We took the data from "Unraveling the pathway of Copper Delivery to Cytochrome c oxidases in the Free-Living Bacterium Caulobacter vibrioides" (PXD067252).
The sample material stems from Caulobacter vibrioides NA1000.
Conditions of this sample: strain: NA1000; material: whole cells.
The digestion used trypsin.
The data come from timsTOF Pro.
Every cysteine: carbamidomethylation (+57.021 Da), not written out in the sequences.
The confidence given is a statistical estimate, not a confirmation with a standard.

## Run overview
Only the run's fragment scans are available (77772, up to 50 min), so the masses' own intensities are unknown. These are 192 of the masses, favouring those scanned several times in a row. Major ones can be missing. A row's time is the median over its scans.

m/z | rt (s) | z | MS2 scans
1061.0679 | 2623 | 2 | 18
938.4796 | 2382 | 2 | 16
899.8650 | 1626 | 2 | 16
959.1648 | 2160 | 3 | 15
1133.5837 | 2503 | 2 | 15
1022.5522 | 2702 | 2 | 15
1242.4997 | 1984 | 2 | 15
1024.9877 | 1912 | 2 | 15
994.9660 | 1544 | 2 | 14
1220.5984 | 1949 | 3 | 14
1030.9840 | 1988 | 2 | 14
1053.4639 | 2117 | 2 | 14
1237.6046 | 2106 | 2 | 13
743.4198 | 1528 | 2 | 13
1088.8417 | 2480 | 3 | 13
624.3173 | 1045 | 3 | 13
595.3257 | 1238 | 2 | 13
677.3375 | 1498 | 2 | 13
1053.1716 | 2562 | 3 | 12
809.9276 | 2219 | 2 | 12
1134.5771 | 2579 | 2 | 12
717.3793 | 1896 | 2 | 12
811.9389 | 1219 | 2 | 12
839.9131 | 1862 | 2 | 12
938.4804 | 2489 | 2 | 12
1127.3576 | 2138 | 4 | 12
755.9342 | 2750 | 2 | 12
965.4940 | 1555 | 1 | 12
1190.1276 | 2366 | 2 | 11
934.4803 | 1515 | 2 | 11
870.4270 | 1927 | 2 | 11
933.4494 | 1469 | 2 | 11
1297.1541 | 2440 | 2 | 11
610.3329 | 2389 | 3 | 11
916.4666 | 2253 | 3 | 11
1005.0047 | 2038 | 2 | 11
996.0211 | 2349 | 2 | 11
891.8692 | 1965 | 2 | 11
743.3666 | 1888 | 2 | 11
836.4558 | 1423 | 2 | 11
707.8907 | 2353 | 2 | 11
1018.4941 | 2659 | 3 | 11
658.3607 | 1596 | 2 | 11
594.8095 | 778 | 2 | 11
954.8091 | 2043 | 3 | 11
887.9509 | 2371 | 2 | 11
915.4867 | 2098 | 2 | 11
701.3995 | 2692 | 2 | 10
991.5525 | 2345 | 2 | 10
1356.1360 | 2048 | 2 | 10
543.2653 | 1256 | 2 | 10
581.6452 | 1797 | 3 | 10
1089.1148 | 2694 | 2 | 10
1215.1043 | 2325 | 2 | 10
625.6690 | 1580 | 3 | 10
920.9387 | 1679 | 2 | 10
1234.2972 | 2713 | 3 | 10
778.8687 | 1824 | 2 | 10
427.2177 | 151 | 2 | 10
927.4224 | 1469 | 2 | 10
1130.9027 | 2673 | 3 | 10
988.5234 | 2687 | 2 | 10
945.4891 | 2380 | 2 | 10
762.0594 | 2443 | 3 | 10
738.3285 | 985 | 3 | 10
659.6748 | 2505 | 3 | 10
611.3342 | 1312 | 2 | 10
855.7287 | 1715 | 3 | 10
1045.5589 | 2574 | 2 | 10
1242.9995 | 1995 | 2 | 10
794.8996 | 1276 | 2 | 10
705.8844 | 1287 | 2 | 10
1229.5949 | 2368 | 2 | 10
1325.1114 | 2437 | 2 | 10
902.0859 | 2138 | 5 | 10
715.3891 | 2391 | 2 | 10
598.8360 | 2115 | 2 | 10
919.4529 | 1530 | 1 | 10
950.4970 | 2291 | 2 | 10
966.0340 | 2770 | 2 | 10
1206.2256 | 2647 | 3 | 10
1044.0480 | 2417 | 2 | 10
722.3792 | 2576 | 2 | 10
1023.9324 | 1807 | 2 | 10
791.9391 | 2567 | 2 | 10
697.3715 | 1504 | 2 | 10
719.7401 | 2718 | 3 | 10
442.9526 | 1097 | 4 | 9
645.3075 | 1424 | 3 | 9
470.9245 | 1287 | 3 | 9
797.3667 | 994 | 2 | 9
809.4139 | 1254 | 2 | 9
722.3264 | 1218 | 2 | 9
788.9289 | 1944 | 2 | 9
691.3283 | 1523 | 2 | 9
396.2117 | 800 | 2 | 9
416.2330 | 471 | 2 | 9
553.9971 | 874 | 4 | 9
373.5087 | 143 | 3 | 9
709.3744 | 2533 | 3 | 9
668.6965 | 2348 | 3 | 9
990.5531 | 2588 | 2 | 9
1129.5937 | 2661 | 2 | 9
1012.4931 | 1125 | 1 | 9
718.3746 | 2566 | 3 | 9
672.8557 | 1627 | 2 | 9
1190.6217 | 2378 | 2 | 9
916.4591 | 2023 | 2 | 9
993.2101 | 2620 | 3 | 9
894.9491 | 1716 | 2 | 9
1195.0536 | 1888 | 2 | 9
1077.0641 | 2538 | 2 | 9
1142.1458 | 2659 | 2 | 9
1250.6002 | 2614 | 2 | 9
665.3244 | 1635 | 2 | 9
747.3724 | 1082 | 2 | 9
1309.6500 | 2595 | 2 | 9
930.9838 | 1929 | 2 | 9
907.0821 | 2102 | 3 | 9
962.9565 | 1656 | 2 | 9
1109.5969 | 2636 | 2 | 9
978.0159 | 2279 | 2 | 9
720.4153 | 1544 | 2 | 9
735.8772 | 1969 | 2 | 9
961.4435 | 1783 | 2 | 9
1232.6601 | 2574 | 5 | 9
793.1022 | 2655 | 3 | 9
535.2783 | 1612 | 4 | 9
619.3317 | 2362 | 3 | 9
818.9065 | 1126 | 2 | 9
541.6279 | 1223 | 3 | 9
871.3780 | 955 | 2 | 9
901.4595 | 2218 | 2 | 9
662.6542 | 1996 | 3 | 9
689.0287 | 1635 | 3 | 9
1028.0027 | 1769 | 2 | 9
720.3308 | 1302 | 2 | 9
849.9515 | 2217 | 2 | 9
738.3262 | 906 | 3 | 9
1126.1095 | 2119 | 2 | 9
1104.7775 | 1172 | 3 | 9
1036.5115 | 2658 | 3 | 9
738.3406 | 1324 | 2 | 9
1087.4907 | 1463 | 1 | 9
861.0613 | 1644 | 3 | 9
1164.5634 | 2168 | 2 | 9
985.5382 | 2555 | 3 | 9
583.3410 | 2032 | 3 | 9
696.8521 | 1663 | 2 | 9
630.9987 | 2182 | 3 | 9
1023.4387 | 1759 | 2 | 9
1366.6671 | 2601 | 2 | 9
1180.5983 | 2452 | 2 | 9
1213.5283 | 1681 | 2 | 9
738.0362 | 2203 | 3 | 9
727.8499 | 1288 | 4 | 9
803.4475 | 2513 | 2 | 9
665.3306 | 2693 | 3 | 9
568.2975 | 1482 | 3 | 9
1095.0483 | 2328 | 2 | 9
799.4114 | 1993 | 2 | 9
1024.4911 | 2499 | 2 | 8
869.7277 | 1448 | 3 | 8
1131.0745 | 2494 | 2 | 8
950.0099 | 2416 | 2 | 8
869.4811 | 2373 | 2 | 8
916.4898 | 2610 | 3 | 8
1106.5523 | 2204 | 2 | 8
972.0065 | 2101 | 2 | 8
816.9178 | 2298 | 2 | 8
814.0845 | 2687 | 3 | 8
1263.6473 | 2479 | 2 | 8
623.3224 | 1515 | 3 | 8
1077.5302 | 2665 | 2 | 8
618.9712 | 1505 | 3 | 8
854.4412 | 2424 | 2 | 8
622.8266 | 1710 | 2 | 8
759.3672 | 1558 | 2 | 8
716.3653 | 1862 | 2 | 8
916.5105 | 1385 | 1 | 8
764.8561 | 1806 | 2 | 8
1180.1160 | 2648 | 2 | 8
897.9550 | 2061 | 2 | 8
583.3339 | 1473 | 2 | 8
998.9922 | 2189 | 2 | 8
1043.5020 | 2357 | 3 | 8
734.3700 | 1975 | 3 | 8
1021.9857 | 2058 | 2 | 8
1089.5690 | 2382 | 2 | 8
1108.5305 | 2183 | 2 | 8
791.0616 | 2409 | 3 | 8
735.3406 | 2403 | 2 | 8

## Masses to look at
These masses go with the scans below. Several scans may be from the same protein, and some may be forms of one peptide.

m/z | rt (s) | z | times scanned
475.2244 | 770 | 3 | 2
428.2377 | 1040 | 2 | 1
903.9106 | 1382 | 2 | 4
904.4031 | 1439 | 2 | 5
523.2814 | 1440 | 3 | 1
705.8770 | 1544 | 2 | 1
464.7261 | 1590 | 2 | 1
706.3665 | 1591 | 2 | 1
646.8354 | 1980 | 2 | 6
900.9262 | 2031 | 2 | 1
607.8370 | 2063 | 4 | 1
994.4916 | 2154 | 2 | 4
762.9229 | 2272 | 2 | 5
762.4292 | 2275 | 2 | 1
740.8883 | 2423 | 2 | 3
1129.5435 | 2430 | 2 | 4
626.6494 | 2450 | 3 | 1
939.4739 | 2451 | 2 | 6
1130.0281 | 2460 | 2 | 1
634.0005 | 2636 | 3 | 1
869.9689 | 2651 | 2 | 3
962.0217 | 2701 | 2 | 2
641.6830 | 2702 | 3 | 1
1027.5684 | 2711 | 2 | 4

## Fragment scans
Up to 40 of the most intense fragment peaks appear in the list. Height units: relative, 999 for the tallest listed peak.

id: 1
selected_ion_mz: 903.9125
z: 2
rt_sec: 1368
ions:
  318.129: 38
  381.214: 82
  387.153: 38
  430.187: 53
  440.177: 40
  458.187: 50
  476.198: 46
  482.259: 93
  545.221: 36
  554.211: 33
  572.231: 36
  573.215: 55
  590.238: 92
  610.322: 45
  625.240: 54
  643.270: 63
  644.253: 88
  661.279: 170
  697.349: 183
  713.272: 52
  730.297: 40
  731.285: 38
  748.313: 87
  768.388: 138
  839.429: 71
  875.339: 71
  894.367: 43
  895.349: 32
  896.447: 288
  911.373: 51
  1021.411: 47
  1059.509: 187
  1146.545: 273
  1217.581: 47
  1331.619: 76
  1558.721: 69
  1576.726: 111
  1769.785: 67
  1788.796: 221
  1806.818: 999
Identified fragments:
ion	m/z
y3 +SFK	381.214
y4 +T	482.259
y5 +Q	610.322
y6 +S	697.349
y7 +A	768.388
y8 +A	839.429
y9 +G	896.447
y10 +Y	1059.509
y11 +S	1146.545
y12 +A	1217.581
y13 +N	1331.619
y16 +SSA	1576.726
b3 +TES	318.129
b5 +SA	476.198
b6 +N	590.238
b7 +A	661.279
b8 +S	748.313
b9 +Y	911.373
y16-H2O	1558.721
b4-H2O	387.153
b5-H2O	458.187
b6-H2O	572.231
b6-NH3	573.215
b7-H2O	643.270
b7-NH3	644.253
b8-H2O	730.297
b8-NH3	731.285
b11-H2O	1021.411
precursor	1806.818
Peptide: TESSANASYGAASQTSFK [secure]
Source protein: TonB-dependent outer membrane receptor (CCNA_01738, A0A0H3C848)

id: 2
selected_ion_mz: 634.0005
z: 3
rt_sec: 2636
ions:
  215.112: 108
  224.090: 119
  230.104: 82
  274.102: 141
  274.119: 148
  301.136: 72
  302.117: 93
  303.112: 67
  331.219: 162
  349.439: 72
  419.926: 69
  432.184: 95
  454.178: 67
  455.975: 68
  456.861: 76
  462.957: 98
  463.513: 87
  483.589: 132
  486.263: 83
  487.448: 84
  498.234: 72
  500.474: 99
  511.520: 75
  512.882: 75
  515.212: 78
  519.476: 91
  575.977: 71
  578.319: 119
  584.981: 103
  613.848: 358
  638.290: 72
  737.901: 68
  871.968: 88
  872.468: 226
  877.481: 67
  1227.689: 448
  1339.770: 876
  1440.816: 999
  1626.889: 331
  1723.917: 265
Identified fragments:
ion	m/z
y2 +RR	331.219
y8^2	486.263
y10^2 +AI	578.319
y11^2 +A	613.848
y12 +I	1339.770
y13 +T	1440.816
y14 +W	1626.889
b3 +SAD	274.102
y3-NH3^2	215.112
y15-H2O	1723.917
Peptide: SADWTIAAIPSDLLDRR [probable]
Source protein: Malate synthase (CCNA_01843, A0A0H3C7J5)

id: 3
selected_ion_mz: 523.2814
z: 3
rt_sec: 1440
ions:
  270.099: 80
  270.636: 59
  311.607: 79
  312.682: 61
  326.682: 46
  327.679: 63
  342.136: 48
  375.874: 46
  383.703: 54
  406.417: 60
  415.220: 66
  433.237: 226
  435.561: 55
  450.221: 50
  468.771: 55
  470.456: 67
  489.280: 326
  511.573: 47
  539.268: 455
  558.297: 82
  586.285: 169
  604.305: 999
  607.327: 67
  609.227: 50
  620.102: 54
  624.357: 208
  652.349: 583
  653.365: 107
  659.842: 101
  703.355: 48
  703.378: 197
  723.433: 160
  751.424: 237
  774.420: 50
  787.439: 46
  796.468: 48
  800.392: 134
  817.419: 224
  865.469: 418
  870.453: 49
Identified fragments:
ion	m/z
y5	489.280
y6 +N[+0.9840]	604.305
y7 +V	703.378
y8 +N	817.419
b5	539.268
b6 +L	652.349
b6^2	326.682
b7 +V	751.424
b8 +N	865.469
b8^2	433.237
y8-NH3	800.392
b4-H2O	450.221
b13-H2O^2	659.842
a6	624.357
a7	723.433
Peptide: RHSSALVNVN[+0.9840]GSIGR [probable]
Source protein: TonB-dependent outer membrane receptor (CCNA_01738, A0A0H3C848)

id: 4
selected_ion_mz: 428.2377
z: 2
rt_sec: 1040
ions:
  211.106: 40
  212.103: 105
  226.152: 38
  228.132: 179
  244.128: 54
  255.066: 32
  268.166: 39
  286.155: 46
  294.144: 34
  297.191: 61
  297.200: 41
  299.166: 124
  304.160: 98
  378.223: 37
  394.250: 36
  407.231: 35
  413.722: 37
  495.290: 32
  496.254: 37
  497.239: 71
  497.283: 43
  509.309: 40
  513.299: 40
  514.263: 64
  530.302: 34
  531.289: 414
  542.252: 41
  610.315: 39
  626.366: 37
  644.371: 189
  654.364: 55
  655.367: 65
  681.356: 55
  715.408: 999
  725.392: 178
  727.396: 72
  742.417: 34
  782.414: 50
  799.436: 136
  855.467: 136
Identified fragments:
ion	m/z
y6	644.371
b2 +PN	212.103
b5 +GLD	497.239
b6 +I	610.315
b7 +A	681.356
y6-H2O	626.366
precursor	855.467
Peptide: PNGLDIAR [outside chance]; alternatively NPGQQAIK [outside chance]
The evidence is split between these peptides.

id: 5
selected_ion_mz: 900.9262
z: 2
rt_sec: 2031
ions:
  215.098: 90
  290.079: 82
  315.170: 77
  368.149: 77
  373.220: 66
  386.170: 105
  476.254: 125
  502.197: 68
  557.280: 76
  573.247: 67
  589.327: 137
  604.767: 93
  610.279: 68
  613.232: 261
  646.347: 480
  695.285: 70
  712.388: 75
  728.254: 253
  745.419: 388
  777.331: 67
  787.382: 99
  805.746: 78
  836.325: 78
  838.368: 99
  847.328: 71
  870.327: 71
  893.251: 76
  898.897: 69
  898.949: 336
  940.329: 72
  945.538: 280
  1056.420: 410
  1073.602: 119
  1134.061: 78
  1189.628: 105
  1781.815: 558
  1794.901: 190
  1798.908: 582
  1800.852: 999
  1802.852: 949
Identified fragments:
ion	m/z
y4	476.254
y5 +L	589.327
y6 +G	646.347
y7 +V	745.419
y9 +TV	945.538
y10 +Q	1073.602
b6	613.232
b7 +D	728.254
b10 +QTV	1056.420
b9-NH3	940.329
Peptide: SGGM[+15.9949]TYDQTVVGLDVSR [probable]
Source protein: TonB-dependent outer membrane receptor (CCNA_01738, A0A0H3C848)

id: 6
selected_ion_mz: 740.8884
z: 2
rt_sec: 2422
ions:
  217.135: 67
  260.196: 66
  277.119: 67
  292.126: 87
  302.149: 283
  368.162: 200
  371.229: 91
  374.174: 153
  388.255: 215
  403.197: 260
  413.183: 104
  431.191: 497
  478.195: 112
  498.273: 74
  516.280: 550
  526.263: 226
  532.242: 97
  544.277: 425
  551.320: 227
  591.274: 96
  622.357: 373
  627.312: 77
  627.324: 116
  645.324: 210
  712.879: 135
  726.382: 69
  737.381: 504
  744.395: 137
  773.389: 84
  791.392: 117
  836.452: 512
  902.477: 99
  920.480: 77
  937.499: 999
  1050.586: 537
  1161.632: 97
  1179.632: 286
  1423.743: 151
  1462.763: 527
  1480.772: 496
Identified fragments:
ion	m/z
y2 +IK	260.196
y3 +Q	388.255
y4 +Y	551.320
y5 +A	622.357
y6 +D	737.381
y7 +V	836.452
y8 +T	937.499
y9 +L	1050.586
y10 +E	1179.632
y12 +PF	1423.743
b3 +GPF	302.149
b4 +E	431.191
b5 +L	544.277
b6 +T	645.324
b7 +V	744.395
y3-NH3	371.229
y8-NH3	920.480
b4-H2O	413.183
b5-H2O	526.263
b6-H2O	627.312
b7-H2O	726.382
a4	403.197
a5	516.280
precursor	1480.772
internal FE	277.119
internal PFE	374.174
internal DAYQ	478.195
Peptide: GPFELTVDAYQIK [secure]
Source protein: TonB-dependent outer membrane receptor (CCNA_01738, A0A0H3C848)

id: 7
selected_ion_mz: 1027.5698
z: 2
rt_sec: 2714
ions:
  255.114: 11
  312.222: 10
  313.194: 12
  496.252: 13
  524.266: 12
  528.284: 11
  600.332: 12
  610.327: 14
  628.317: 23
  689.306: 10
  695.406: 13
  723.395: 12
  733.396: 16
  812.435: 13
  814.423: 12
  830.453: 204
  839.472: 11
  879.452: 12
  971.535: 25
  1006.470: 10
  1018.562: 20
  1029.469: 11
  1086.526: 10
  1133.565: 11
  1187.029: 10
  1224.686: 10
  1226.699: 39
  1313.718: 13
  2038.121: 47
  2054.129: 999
Identified fragments:
ion	m/z
y6	733.396
y7 +P	830.453
y11	1226.699
y12 +S	1313.718
b12	1224.686
y7-H2O	812.435
b6-H2O	610.327
b7-H2O	723.395
precursor-H2O^2	1018.562
precursor	2054.129
Peptide: LPTTNTLSSLPVPPSLFNR [outside chance]; alternatively LPTTNTISSLPVPPSLFNR [outside chance]
Leucine and isoleucine cannot be told apart here.
Source protein: TonB-dependent outer membrane receptor (CCNA_01738, A0A0H3C848), if the peptide is right

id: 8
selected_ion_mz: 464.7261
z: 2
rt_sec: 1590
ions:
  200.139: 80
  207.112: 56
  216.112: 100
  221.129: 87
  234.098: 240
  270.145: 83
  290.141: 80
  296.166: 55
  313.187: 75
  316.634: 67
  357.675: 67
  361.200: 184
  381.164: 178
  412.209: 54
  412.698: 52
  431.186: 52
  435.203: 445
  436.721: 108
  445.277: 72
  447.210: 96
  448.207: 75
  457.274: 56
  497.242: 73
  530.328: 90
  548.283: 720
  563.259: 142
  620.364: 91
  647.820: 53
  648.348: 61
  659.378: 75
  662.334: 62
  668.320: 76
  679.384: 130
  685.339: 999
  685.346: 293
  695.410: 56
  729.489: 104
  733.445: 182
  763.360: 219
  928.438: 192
Identified fragments:
ion	m/z
y3 +MER	435.203
y4 +L	548.283
y5 +H	685.346
b3 +GWH	381.164
y5-NH3	668.320
a2	216.112
Peptide: GWHLMER [probable]
Source protein: Malate synthase (CCNA_01843, A0A0H3C7J5)

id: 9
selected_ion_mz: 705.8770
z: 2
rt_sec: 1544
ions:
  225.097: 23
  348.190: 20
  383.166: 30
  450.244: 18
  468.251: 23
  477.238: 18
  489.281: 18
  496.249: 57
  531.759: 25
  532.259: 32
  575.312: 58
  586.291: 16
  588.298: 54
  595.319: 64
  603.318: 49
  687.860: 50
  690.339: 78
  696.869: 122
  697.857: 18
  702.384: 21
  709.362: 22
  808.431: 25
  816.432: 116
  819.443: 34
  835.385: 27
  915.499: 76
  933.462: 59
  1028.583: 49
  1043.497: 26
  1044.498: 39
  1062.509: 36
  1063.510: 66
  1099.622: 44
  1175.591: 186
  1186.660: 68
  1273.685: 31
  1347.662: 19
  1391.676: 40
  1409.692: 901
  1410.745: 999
Identified fragments:
ion	m/z
y5	489.281
y6 +N	603.318
y7 +V	702.384
y8 +N	816.432
y9 +V	915.499
y10 +L	1028.583
y11 +A	1099.622
y12 +S	1186.660
y13 +S	1273.685
b2 +HS	225.097
b4 +SA	383.166
b5 +L	496.249
b6 +V	595.319
b7 +N	709.362
b8 +V	808.431
y6-NH3	586.291
precursor-H2O^2	696.869
precursor	1410.745
Peptide: HSSALVNVNGSIGR [secure]
Source protein: TonB-dependent outer membrane receptor (CCNA_01738, A0A0H3C848)

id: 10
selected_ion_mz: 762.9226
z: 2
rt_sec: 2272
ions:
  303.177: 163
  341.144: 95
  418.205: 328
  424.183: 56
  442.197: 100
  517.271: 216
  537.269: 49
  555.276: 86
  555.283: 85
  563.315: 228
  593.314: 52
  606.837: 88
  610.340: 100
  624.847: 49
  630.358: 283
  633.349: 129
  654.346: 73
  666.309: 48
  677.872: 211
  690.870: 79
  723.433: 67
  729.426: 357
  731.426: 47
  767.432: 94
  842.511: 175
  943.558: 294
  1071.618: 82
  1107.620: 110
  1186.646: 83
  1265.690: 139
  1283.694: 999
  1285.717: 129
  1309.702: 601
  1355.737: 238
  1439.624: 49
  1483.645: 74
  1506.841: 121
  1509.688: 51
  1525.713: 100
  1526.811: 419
Identified fragments:
ion	m/z
y3 +GAR	303.177
y4 +N[+0.9840]	418.205
y5 +V	517.271
y6 +L	630.358
y7 +V	729.426
y8 +L	842.511
y9 +T	943.558
y10 +Q	1071.618
y11 +D	1186.646
y12 +P	1283.694
y13^2 +A	677.872
y12-H2O	1265.690
y12-H2O^2	633.349
b7-NH3	666.309
internal PDQ	341.144
internal PDQT	442.197
internal PDQTL	555.276
internal PDQTLV	654.346
Peptide: GLAPDQTLVLVN[+0.9840]GAR [secure]
Source protein: TonB-dependent outer membrane receptor (CCNA_01738, A0A0H3C848)

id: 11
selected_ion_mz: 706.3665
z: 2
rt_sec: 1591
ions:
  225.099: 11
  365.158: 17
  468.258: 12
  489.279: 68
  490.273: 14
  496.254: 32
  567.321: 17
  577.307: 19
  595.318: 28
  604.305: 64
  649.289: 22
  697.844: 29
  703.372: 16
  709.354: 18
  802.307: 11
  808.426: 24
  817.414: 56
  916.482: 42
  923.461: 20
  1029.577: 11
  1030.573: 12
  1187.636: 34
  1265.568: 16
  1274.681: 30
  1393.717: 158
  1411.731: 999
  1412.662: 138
Against scan 9, the neutral mass is about 0.98 Da heavier. Shared peaks include that scan's b2, b5, b6, b7, b8 and y5. Shifted by that mass: scan 9's y6 to 604.305, y7 to 703.372, y8 to 817.414, y9 to 916.482, y10 to 1029.577.
Identified fragments:
ion	m/z
y5	489.279
y6 +N[+0.9840]	604.305
y7 +V	703.372
y8 +N	817.414
y9 +V	916.482
y10 +L	1029.577
y12 +SA	1187.636
y13 +S	1274.681
b2 +HS	225.099
b5 +SAL	496.254
b6 +V	595.318
b7 +N	709.354
b8 +V	808.426
b9 +N[+0.9840]	923.461
b4-H2O	365.158
b6-H2O	577.307
a5	468.258
a6	567.321
precursor-NH3^2	697.844
precursor	1411.731
y10 iso1	1030.573
Peptide: HSSALVNVN[+0.9840]GSIGR [secure]
Source protein: TonB-dependent outer membrane receptor (CCNA_01738, A0A0H3C848)

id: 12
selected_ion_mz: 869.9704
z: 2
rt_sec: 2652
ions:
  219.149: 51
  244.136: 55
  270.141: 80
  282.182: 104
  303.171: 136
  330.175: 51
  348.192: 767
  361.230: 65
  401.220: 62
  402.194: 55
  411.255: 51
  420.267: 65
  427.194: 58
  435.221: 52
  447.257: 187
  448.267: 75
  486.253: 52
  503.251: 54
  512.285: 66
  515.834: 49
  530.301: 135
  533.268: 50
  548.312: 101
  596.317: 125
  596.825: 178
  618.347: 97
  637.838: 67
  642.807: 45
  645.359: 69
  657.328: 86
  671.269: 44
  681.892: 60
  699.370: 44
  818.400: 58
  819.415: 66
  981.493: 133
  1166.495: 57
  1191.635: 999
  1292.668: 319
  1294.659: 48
Identified fragments:
ion	m/z
y6	618.347
y9 +YEA	981.493
y11 +PL	1191.635
y11^2	596.317
y12 +T	1292.668
b3 +SLF	348.192
b4 +V	447.257
b5 +T	548.312
b6 +P	645.359
y12-H2O^2	637.838
b3-H2O	330.175
b5-H2O	530.301
internal PLYE	503.251
Peptide: SLFVTPLYEATLAGEK [probable]
Source protein: 2OG-Fe(II) oxygenase-related protein (CCNA_02972, A0A0H3CBX2)

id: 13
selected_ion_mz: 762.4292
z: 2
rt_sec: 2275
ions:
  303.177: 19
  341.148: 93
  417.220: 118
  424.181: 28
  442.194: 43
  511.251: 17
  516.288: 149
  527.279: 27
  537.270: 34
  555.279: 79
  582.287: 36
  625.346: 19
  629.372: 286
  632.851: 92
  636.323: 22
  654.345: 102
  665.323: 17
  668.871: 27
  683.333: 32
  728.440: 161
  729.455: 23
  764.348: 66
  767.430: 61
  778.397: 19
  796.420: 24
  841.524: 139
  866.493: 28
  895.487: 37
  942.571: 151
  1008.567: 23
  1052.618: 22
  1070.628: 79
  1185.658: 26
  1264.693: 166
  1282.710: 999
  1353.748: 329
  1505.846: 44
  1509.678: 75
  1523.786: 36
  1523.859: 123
Relative to scan 10, this peptide measures about 0.99 Da lighter. Recurring here: that scan's y3. Moved by the same mass: scan 10's y4 to 417.220, y5 to 516.288, y6 to 629.372, y7 to 728.440, y8 to 841.524.
Identified fragments:
ion	m/z
y3 +GAR	303.177
y4 +N	417.220
y5 +V	516.288
y6 +L	629.372
y7 +V	728.440
y8 +L	841.524
y9 +T	942.571
y10 +Q	1070.628
y11 +D	1185.658
y12 +P	1282.710
y13 +A	1353.748
b6	582.287
b7 +T	683.333
b8 +L	796.420
b9 +V	895.487
b10 +L	1008.567
y10-H2O	1052.618
y12-H2O	1264.693
y12-H2O^2	632.851
b7-H2O	665.323
precursor	1523.859
internal PDQ	341.148
internal PDQT	442.194
internal PDQTL	555.279
internal PDQTLV	654.345
Peptide: GLAPDQTLVLVNGAR [secure]
Source protein: TonB-dependent outer membrane receptor (CCNA_01738, A0A0H3C848)

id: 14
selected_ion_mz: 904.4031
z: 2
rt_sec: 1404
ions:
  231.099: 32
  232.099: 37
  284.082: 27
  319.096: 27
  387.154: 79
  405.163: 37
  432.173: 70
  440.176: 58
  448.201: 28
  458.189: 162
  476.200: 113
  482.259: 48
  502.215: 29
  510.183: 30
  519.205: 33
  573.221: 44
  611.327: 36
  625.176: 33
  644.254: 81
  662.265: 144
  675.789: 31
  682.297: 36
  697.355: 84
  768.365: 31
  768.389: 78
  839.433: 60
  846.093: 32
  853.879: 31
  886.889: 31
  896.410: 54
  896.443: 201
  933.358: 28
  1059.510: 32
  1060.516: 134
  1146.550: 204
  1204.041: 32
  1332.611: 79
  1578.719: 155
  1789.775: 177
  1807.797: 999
Compared with scan 1, the neutral mass is about 0.98 Da heavier. Shared peaks include that scan's b5, y4, y6, y7, y8, y9, y10 and y11. Shifted by that mass: that scan's b7 to 662.265, y13 to 1332.611.
Identified fragments:
ion	m/z
y4	482.259
y6 +SQ	697.355
y7 +A	768.389
y8 +A	839.433
y9 +G	896.443
y10 +Y	1059.510
y11 +S	1146.550
y13 +N[+0.9840]A	1332.611
y17^2	853.879
b2 +TE	231.099
b4 +SS	405.163
b5 +A	476.200
b7 +N[+0.9840]A	662.265
b4-H2O	387.154
b5-H2O	458.189
b6-H2O	573.221
b7-H2O	644.254
precursor	1807.797
Peptide: TESSAN[+0.9840]ASYGAASQTSFK [probable]
Source protein: TonB-dependent outer membrane receptor (CCNA_01738, A0A0H3C848)

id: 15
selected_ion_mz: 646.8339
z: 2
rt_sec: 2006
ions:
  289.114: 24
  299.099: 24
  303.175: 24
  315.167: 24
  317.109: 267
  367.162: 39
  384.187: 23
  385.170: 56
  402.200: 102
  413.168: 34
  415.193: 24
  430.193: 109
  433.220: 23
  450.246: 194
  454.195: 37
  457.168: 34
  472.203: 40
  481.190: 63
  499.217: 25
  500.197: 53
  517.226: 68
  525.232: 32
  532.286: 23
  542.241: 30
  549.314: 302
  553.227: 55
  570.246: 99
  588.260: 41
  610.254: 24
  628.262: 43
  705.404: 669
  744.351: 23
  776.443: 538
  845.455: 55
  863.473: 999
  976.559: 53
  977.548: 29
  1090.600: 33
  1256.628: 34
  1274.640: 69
Identified fragments:
ion	m/z
y2 +QR	303.175
y3 +F	450.246
y4 +V	549.314
y6 +GV	705.404
y7 +A	776.443
y8 +S	863.473
y9 +L	976.559
y10 +N	1090.600
b3 +SDN	317.109
b4 +L	430.193
b5 +S	517.226
b6 +A	588.260
b8 +GV	744.351
y3-NH3	433.220
y4-NH3	532.286
y8-H2O	845.455
b3-H2O	299.099
b4-NH3	413.168
b5-H2O	499.217
b5-NH3	500.197
b6-H2O	570.246
b7-NH3	628.262
a3	289.114
a4	402.200
internal NLS	315.167
Peptide: SDNLSAGVVFQR [secure]
Source protein: TonB-dependent outer membrane receptor (CCNA_01738, A0A0H3C848)

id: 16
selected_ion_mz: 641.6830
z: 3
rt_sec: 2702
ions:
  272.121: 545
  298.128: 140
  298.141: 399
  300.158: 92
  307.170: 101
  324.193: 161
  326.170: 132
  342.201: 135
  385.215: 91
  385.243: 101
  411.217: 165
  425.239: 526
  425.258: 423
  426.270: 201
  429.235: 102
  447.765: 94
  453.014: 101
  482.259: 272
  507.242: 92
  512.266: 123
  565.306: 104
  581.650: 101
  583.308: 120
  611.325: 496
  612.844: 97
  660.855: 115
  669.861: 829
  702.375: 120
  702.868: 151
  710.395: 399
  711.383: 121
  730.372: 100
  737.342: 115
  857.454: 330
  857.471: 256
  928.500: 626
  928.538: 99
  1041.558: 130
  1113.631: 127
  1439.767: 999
Identified fragments:
ion	m/z
y3 +LHR	425.258
y5 +AD	611.325
y6 +V	710.395
y7 +F	857.471
y7^2	429.235
y8 +A	928.500
y12^2	669.861
y13 +T	1439.767
b3 +AAE	272.121
y12-H2O^2	660.855
y13-H2O^2	711.383
internal PEA	298.141
internal AEV	300.158
internal EVL-H2O	324.193
internal EVL	342.201
internal PEALA	482.259
Peptide: AAEVLTPEALAFVADLHR [probable]
Source protein: Malate synthase (CCNA_01843, A0A0H3C7J5)

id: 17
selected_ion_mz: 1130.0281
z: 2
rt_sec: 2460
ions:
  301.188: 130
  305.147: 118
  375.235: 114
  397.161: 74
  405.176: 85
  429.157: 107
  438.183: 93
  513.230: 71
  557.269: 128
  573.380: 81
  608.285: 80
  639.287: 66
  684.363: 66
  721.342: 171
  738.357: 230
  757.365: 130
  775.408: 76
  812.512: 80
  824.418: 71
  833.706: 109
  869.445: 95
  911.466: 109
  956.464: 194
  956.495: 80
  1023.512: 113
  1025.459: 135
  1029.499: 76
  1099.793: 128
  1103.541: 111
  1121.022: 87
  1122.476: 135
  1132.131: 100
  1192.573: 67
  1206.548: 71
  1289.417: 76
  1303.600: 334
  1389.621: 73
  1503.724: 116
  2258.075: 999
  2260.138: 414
Identified fragments:
ion	m/z
y11	1206.548
y12 +P	1303.600
y14 +LS	1503.724
b4	513.230
b8	869.445
b9 +S	956.464
b6-H2O	639.287
b7-H2O	738.357
precursor-H2O^2	1121.022
Peptide: TTFYGSVLSPN[+0.9840]NDPTGAFDVR [outside chance]; alternatively TTFYGSVLSPNN[+0.9840]DPTGAFDVR [outside chance]
Localization is not certain.
Source protein: TonB-dependent outer membrane receptor (CCNA_01738, A0A0H3C848), if the peptide is right

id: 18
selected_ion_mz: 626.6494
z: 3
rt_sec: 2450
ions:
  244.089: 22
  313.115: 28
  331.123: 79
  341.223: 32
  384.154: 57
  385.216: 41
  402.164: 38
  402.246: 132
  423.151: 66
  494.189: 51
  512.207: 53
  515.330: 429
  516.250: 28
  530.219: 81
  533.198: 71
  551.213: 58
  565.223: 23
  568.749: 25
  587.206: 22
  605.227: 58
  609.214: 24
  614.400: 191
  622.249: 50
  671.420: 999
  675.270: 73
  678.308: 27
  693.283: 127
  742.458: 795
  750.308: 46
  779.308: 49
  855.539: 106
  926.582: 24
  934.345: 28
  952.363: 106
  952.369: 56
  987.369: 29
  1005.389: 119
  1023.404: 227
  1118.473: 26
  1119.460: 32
Identified fragments:
ion	m/z
y3 +NLR	402.246
y4 +I	515.330
y5 +V	614.400
y6 +G	671.420
y7 +A	742.458
y8 +I	855.539
y9 +A	926.582
b3 +DGA	244.089
b4 +S	331.123
b5 +A	402.164
b6 +Q	530.219
b7 +Y	693.283
b8 +G	750.308
b10 +SD	952.363
b11 +A	1023.404
y3-NH3	385.216
b4-H2O	313.115
b5-H2O	384.154
b6-H2O	512.207
b7-H2O	675.270
b10-H2O	934.345
b11-H2O	1005.389
b12-H2O	1118.473
b12-NH3	1119.460
internal YGSD	423.151
Peptide: DGASAQYGSDAIAGVINLR [secure]
Source protein: TonB-dependent outer membrane receptor (CCNA_01738, A0A0H3C848)

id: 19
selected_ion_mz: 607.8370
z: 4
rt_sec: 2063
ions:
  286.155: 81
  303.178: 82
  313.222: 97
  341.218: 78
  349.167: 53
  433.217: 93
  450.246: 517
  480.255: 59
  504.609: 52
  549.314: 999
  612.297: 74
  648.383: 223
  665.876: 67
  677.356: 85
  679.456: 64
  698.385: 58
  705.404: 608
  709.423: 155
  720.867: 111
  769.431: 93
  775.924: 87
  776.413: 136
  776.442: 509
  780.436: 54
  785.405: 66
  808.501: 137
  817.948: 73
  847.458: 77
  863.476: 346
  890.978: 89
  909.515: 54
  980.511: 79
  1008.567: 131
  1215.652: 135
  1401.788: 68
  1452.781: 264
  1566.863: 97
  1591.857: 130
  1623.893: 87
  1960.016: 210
Against scan 15, the neutral mass is about 1135.67 Da heavier. Shared peaks include scan 15's y2, y3, y4, y6, y7 and y8. Moved by the same mass: scan 15's b3 to 1452.781 (b14 here).
Identified fragments:
ion	m/z
y2 +QR	303.178
y3 +F	450.246
y4 +V	549.314
y5 +V	648.383
y6 +G	705.404
y7 +A	776.442
y8 +S	863.476
y18	1960.016
y18^2	980.511
b4	341.218
b7 +KPL	679.456
b8 +E	808.501
b10 +AE	1008.567
b14	1452.781
b18^2	890.978
y3-NH3	433.217
b16-H2O^2	817.948
a4	313.222
Peptide: VLGAKPLEAEKSDNLSAGVVFQR [secure]
Source protein: TonB-dependent outer membrane receptor (CCNA_01738, A0A0H3C848)

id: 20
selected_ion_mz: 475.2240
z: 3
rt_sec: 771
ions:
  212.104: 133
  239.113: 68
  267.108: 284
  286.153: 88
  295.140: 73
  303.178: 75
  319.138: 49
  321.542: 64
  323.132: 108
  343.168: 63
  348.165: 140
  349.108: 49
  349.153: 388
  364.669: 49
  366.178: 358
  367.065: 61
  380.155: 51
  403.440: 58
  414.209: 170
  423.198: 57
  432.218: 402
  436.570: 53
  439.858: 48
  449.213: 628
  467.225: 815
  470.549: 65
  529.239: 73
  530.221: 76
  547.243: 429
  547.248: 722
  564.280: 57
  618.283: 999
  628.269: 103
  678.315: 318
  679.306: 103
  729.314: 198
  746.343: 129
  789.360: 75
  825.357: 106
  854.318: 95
Identified fragments:
ion	m/z
y2 +QR	303.178
y3 +E	432.218
y4 +D	547.248
y5 +A	618.283
y6 +Q	746.343
b2 +HE	267.108
b3 +V	366.178
b4 +T	467.225
b5 +P	564.280
b6 +N	678.315
y2-NH3	286.153
y3-H2O	414.209
y4-H2O	529.239
y4-NH3	530.221
y6-NH3	729.314
y6-H2O^2	364.669
b3-H2O	348.165
b4-H2O	449.213
b7-NH3	789.360
a2	239.113
internal PN	212.104
Peptide: HEVTPNQADEQR [secure]
Source protein: 2OG-Fe(II) oxygenase-related protein (CCNA_02972, A0A0H3CBX2)

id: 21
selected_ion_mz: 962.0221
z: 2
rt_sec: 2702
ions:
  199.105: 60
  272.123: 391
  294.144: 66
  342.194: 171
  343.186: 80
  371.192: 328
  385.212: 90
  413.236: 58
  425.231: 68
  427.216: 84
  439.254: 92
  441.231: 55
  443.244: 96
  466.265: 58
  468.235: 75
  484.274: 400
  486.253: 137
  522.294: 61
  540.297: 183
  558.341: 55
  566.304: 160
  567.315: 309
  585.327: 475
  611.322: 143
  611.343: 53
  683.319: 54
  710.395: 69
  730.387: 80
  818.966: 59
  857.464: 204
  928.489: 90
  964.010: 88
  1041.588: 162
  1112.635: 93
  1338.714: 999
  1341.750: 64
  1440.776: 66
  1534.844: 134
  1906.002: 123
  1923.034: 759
The same neutral mass as scan 16, in a different charge state and at about the same time. The peaks in common include that scan's b3, y5, y6, y7 and y8.
Identified fragments:
ion	m/z
y4	540.297
y5 +A	611.322
y6 +V	710.395
y7 +F	857.464
y8 +A	928.489
y9 +L	1041.588
y10 +A	1112.635
y12 +PE	1338.714
b3 +AAE	272.123
b4 +V	371.192
b5 +L	484.274
b6 +T	585.327
y14-H2O	1534.844
b5-H2O	466.265
b6-H2O	567.315
precursor	1923.034
internal AEVL	413.236
internal LTPE	441.231
Peptide: AAEVLTPEALAFVADLHR [secure]
Source protein: Malate synthase (CCNA_01843, A0A0H3C7J5)

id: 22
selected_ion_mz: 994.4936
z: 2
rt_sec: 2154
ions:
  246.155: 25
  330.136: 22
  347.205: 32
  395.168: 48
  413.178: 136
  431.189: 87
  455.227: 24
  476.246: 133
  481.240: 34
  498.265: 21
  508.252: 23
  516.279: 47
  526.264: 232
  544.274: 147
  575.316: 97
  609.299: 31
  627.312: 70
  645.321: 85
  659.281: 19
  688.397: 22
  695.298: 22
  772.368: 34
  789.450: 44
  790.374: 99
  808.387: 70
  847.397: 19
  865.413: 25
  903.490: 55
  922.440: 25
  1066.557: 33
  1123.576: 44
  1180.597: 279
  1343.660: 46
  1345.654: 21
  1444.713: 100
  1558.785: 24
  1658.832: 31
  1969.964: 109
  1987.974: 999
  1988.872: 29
Identified fragments:
ion	m/z
y2 +AR	246.155
y3 +T	347.205
y4 +E	476.246
y5 +V	575.316
y6 +L	688.397
y7 +T	789.450
y8 +N	903.490
y9 +Y	1066.557
y10 +G	1123.576
y11 +G	1180.597
y12 +Y	1343.660
y13 +T	1444.713
y15 +TI	1658.832
b5	330.136
b6 +T	431.189
b7 +I	544.274
b8 +T	645.321
b9 +Y	808.387
b10 +G	865.413
b11 +G	922.440
b6-H2O	413.178
b7-H2O	526.264
b8-H2O	627.312
b9-H2O	790.374
b10-H2O	847.397
a7	516.279
precursor	1987.974
Peptide: SGGGATITYGGYNTLVETAR [secure]
Source protein: TonB-dependent outer membrane receptor (CCNA_01738, A0A0H3C848)

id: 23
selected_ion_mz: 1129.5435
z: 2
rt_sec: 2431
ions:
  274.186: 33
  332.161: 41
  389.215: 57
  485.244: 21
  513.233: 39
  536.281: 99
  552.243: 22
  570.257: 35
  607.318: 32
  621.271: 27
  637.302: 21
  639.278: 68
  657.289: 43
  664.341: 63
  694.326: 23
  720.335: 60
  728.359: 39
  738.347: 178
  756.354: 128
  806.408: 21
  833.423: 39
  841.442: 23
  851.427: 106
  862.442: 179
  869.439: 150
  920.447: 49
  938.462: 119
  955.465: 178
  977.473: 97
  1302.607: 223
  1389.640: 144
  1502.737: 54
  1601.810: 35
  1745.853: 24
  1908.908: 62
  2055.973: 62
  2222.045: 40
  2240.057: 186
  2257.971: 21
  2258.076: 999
Identified fragments:
ion	m/z
y2 +VR	274.186
y3 +D	389.215
y4 +F	536.281
y5 +A	607.318
y6 +G	664.341
y8 +PT	862.442
y9 +D	977.473
y12 +PNN	1302.607
y13 +S	1389.640
y14 +L	1502.737
y15 +V	1601.810
y17 +GS	1745.853
y18 +Y	1908.908
y19 +F	2055.973
b4	513.233
b5 +G	570.257
b6 +S	657.289
b7 +V	756.354
b8 +L	869.439
b3-H2O	332.161
b5-H2O	552.243
b6-H2O	639.278
b7-H2O	738.347
b8-H2O	851.427
b9-H2O	938.462
a7	728.359
a8	841.442
precursor	2258.076
Peptide: TTFYGSVLSPNNDPTGAFDVR [secure]
Source protein: TonB-dependent outer membrane receptor (CCNA_01738, A0A0H3C848)

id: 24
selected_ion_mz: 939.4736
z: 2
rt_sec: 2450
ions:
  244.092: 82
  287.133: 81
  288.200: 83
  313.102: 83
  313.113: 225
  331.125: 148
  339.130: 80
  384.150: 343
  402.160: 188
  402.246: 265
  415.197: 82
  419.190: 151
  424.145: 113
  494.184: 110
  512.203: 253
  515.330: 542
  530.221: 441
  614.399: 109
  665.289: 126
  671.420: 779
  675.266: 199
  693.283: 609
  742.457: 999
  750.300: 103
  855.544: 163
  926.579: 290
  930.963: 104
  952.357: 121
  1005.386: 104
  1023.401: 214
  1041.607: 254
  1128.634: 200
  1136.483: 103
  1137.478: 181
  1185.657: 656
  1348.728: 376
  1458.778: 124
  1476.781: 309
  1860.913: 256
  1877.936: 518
The same neutral mass as scan 18, in a different charge state and at about the same time. The peaks in common include that scan's b11, y3, y4, y5, y6, y7, y8 and y9.
Identified fragments:
ion	m/z
y2 +LR	288.200
y3 +N	402.246
y4 +I	515.330
y5 +V	614.399
y6 +G	671.420
y7 +A	742.457
y8 +I	855.544
y9 +A	926.579
y10 +D	1041.607
y11 +S	1128.634
y12 +G	1185.657
y13 +Y	1348.728
y14 +Q	1476.781
b3 +DGA	244.092
b4 +S	331.125
b5 +A	402.160
b6 +Q	530.221
b7 +Y	693.283
b8 +G	750.300
b10 +SD	952.357
b11 +A	1023.401
b12 +I	1136.483
y14-H2O	1458.778
b4-H2O	313.113
b5-H2O	384.150
b7-H2O	675.266
b11-H2O	1005.386
a7	665.289
precursor-NH3^2	930.963
precursor	1877.936
internal SAQ	287.133
Peptide: DGASAQYGSDAIAGVINLR [secure]
Source protein: TonB-dependent outer membrane receptor (CCNA_01738, A0A0H3C848)

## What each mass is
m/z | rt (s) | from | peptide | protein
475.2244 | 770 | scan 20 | HEVTPNQADEQR | 2OG-Fe(II) oxygenase-related protein (A0A0H3CBX2)
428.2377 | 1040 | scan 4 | PNGLDIAR (only a guess) | -
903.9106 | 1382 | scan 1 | TESSANASYGAASQTSFK | TonB-dependent outer membrane receptor (A0A0H3C848)
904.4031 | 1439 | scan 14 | TESSAN[+0.9840]ASYGAASQTSFK | TonB-dependent outer membrane receptor (A0A0H3C848)
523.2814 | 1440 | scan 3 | RHSSALVNVN[+0.9840]GSIGR | TonB-dependent outer membrane receptor (A0A0H3C848)
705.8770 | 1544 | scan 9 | HSSALVNVNGSIGR | TonB-dependent outer membrane receptor (A0A0H3C848)
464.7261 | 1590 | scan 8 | GWHLMER | Malate synthase (A0A0H3C7J5)
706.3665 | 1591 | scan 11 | HSSALVNVN[+0.9840]GSIGR | TonB-dependent outer membrane receptor (A0A0H3C848)
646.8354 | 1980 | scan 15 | SDNLSAGVVFQR | TonB-dependent outer membrane receptor (A0A0H3C848)
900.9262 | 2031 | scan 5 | SGGM[+15.9949]TYDQTVVGLDVSR | TonB-dependent outer membrane receptor (A0A0H3C848)
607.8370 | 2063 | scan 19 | VLGAKPLEAEKSDNLSAGVVFQR | TonB-dependent outer membrane receptor (A0A0H3C848)
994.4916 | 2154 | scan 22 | SGGGATITYGGYNTLVETAR | TonB-dependent outer membrane receptor (A0A0H3C848)
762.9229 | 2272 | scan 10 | GLAPDQTLVLVN[+0.9840]GAR | TonB-dependent outer membrane receptor (A0A0H3C848)
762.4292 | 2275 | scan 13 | GLAPDQTLVLVNGAR | TonB-dependent outer membrane receptor (A0A0H3C848)
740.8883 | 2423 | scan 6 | GPFELTVDAYQIK | TonB-dependent outer membrane receptor (A0A0H3C848)
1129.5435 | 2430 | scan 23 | TTFYGSVLSPNNDPTGAFDVR | TonB-dependent outer membrane receptor (A0A0H3C848)
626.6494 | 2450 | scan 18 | DGASAQYGSDAIAGVINLR | TonB-dependent outer membrane receptor (A0A0H3C848)
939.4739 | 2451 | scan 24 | DGASAQYGSDAIAGVINLR | TonB-dependent outer membrane receptor (A0A0H3C848)
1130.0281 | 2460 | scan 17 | TTFYGSVLSPN[+0.9840]NDPTGAFDVR (only a guess) | TonB-dependent outer membrane receptor (A0A0H3C848), if the peptide is right
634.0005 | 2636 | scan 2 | SADWTIAAIPSDLLDRR | Malate synthase (A0A0H3C7J5)
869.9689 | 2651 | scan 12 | SLFVTPLYEATLAGEK | 2OG-Fe(II) oxygenase-related protein (A0A0H3CBX2)
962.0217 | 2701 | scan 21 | AAEVLTPEALAFVADLHR | Malate synthase (A0A0H3C7J5)
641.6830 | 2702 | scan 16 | AAEVLTPEALAFVADLHR | Malate synthase (A0A0H3C7J5)
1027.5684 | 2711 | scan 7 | LPTTNTLSSLPVPPSLFNR (only a guess) | TonB-dependent outer membrane receptor (A0A0H3C848), if the peptide is right

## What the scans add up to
- Scans 1, 3, 5, 6, 9, 10, 11, 13, 14, 15, 18, 19, 22, 23 and 24: 11 peptides of TonB-dependent outer membrane receptor (CCNA_01738, A0A0H3C848). These scans cover residues 103-132, 155-173, 179-198, 358-392, 553-588 and 720-740 of its 809 residues. Scans 7 and 17 may belong here too.
- Scans 2, 8, 16 and 21: 3 peptides of Malate synthase (CCNA_01843, A0A0H3C7J5). These scans cover residues 19-36, 73-89 and 168-174 of its 525 residues.
- Scans 12 and 20: 2 peptides of 2OG-Fe(II) oxygenase-related protein (CCNA_02972, A0A0H3CBX2). These scans cover residues 5-20 and 185-196 of its 206 residues.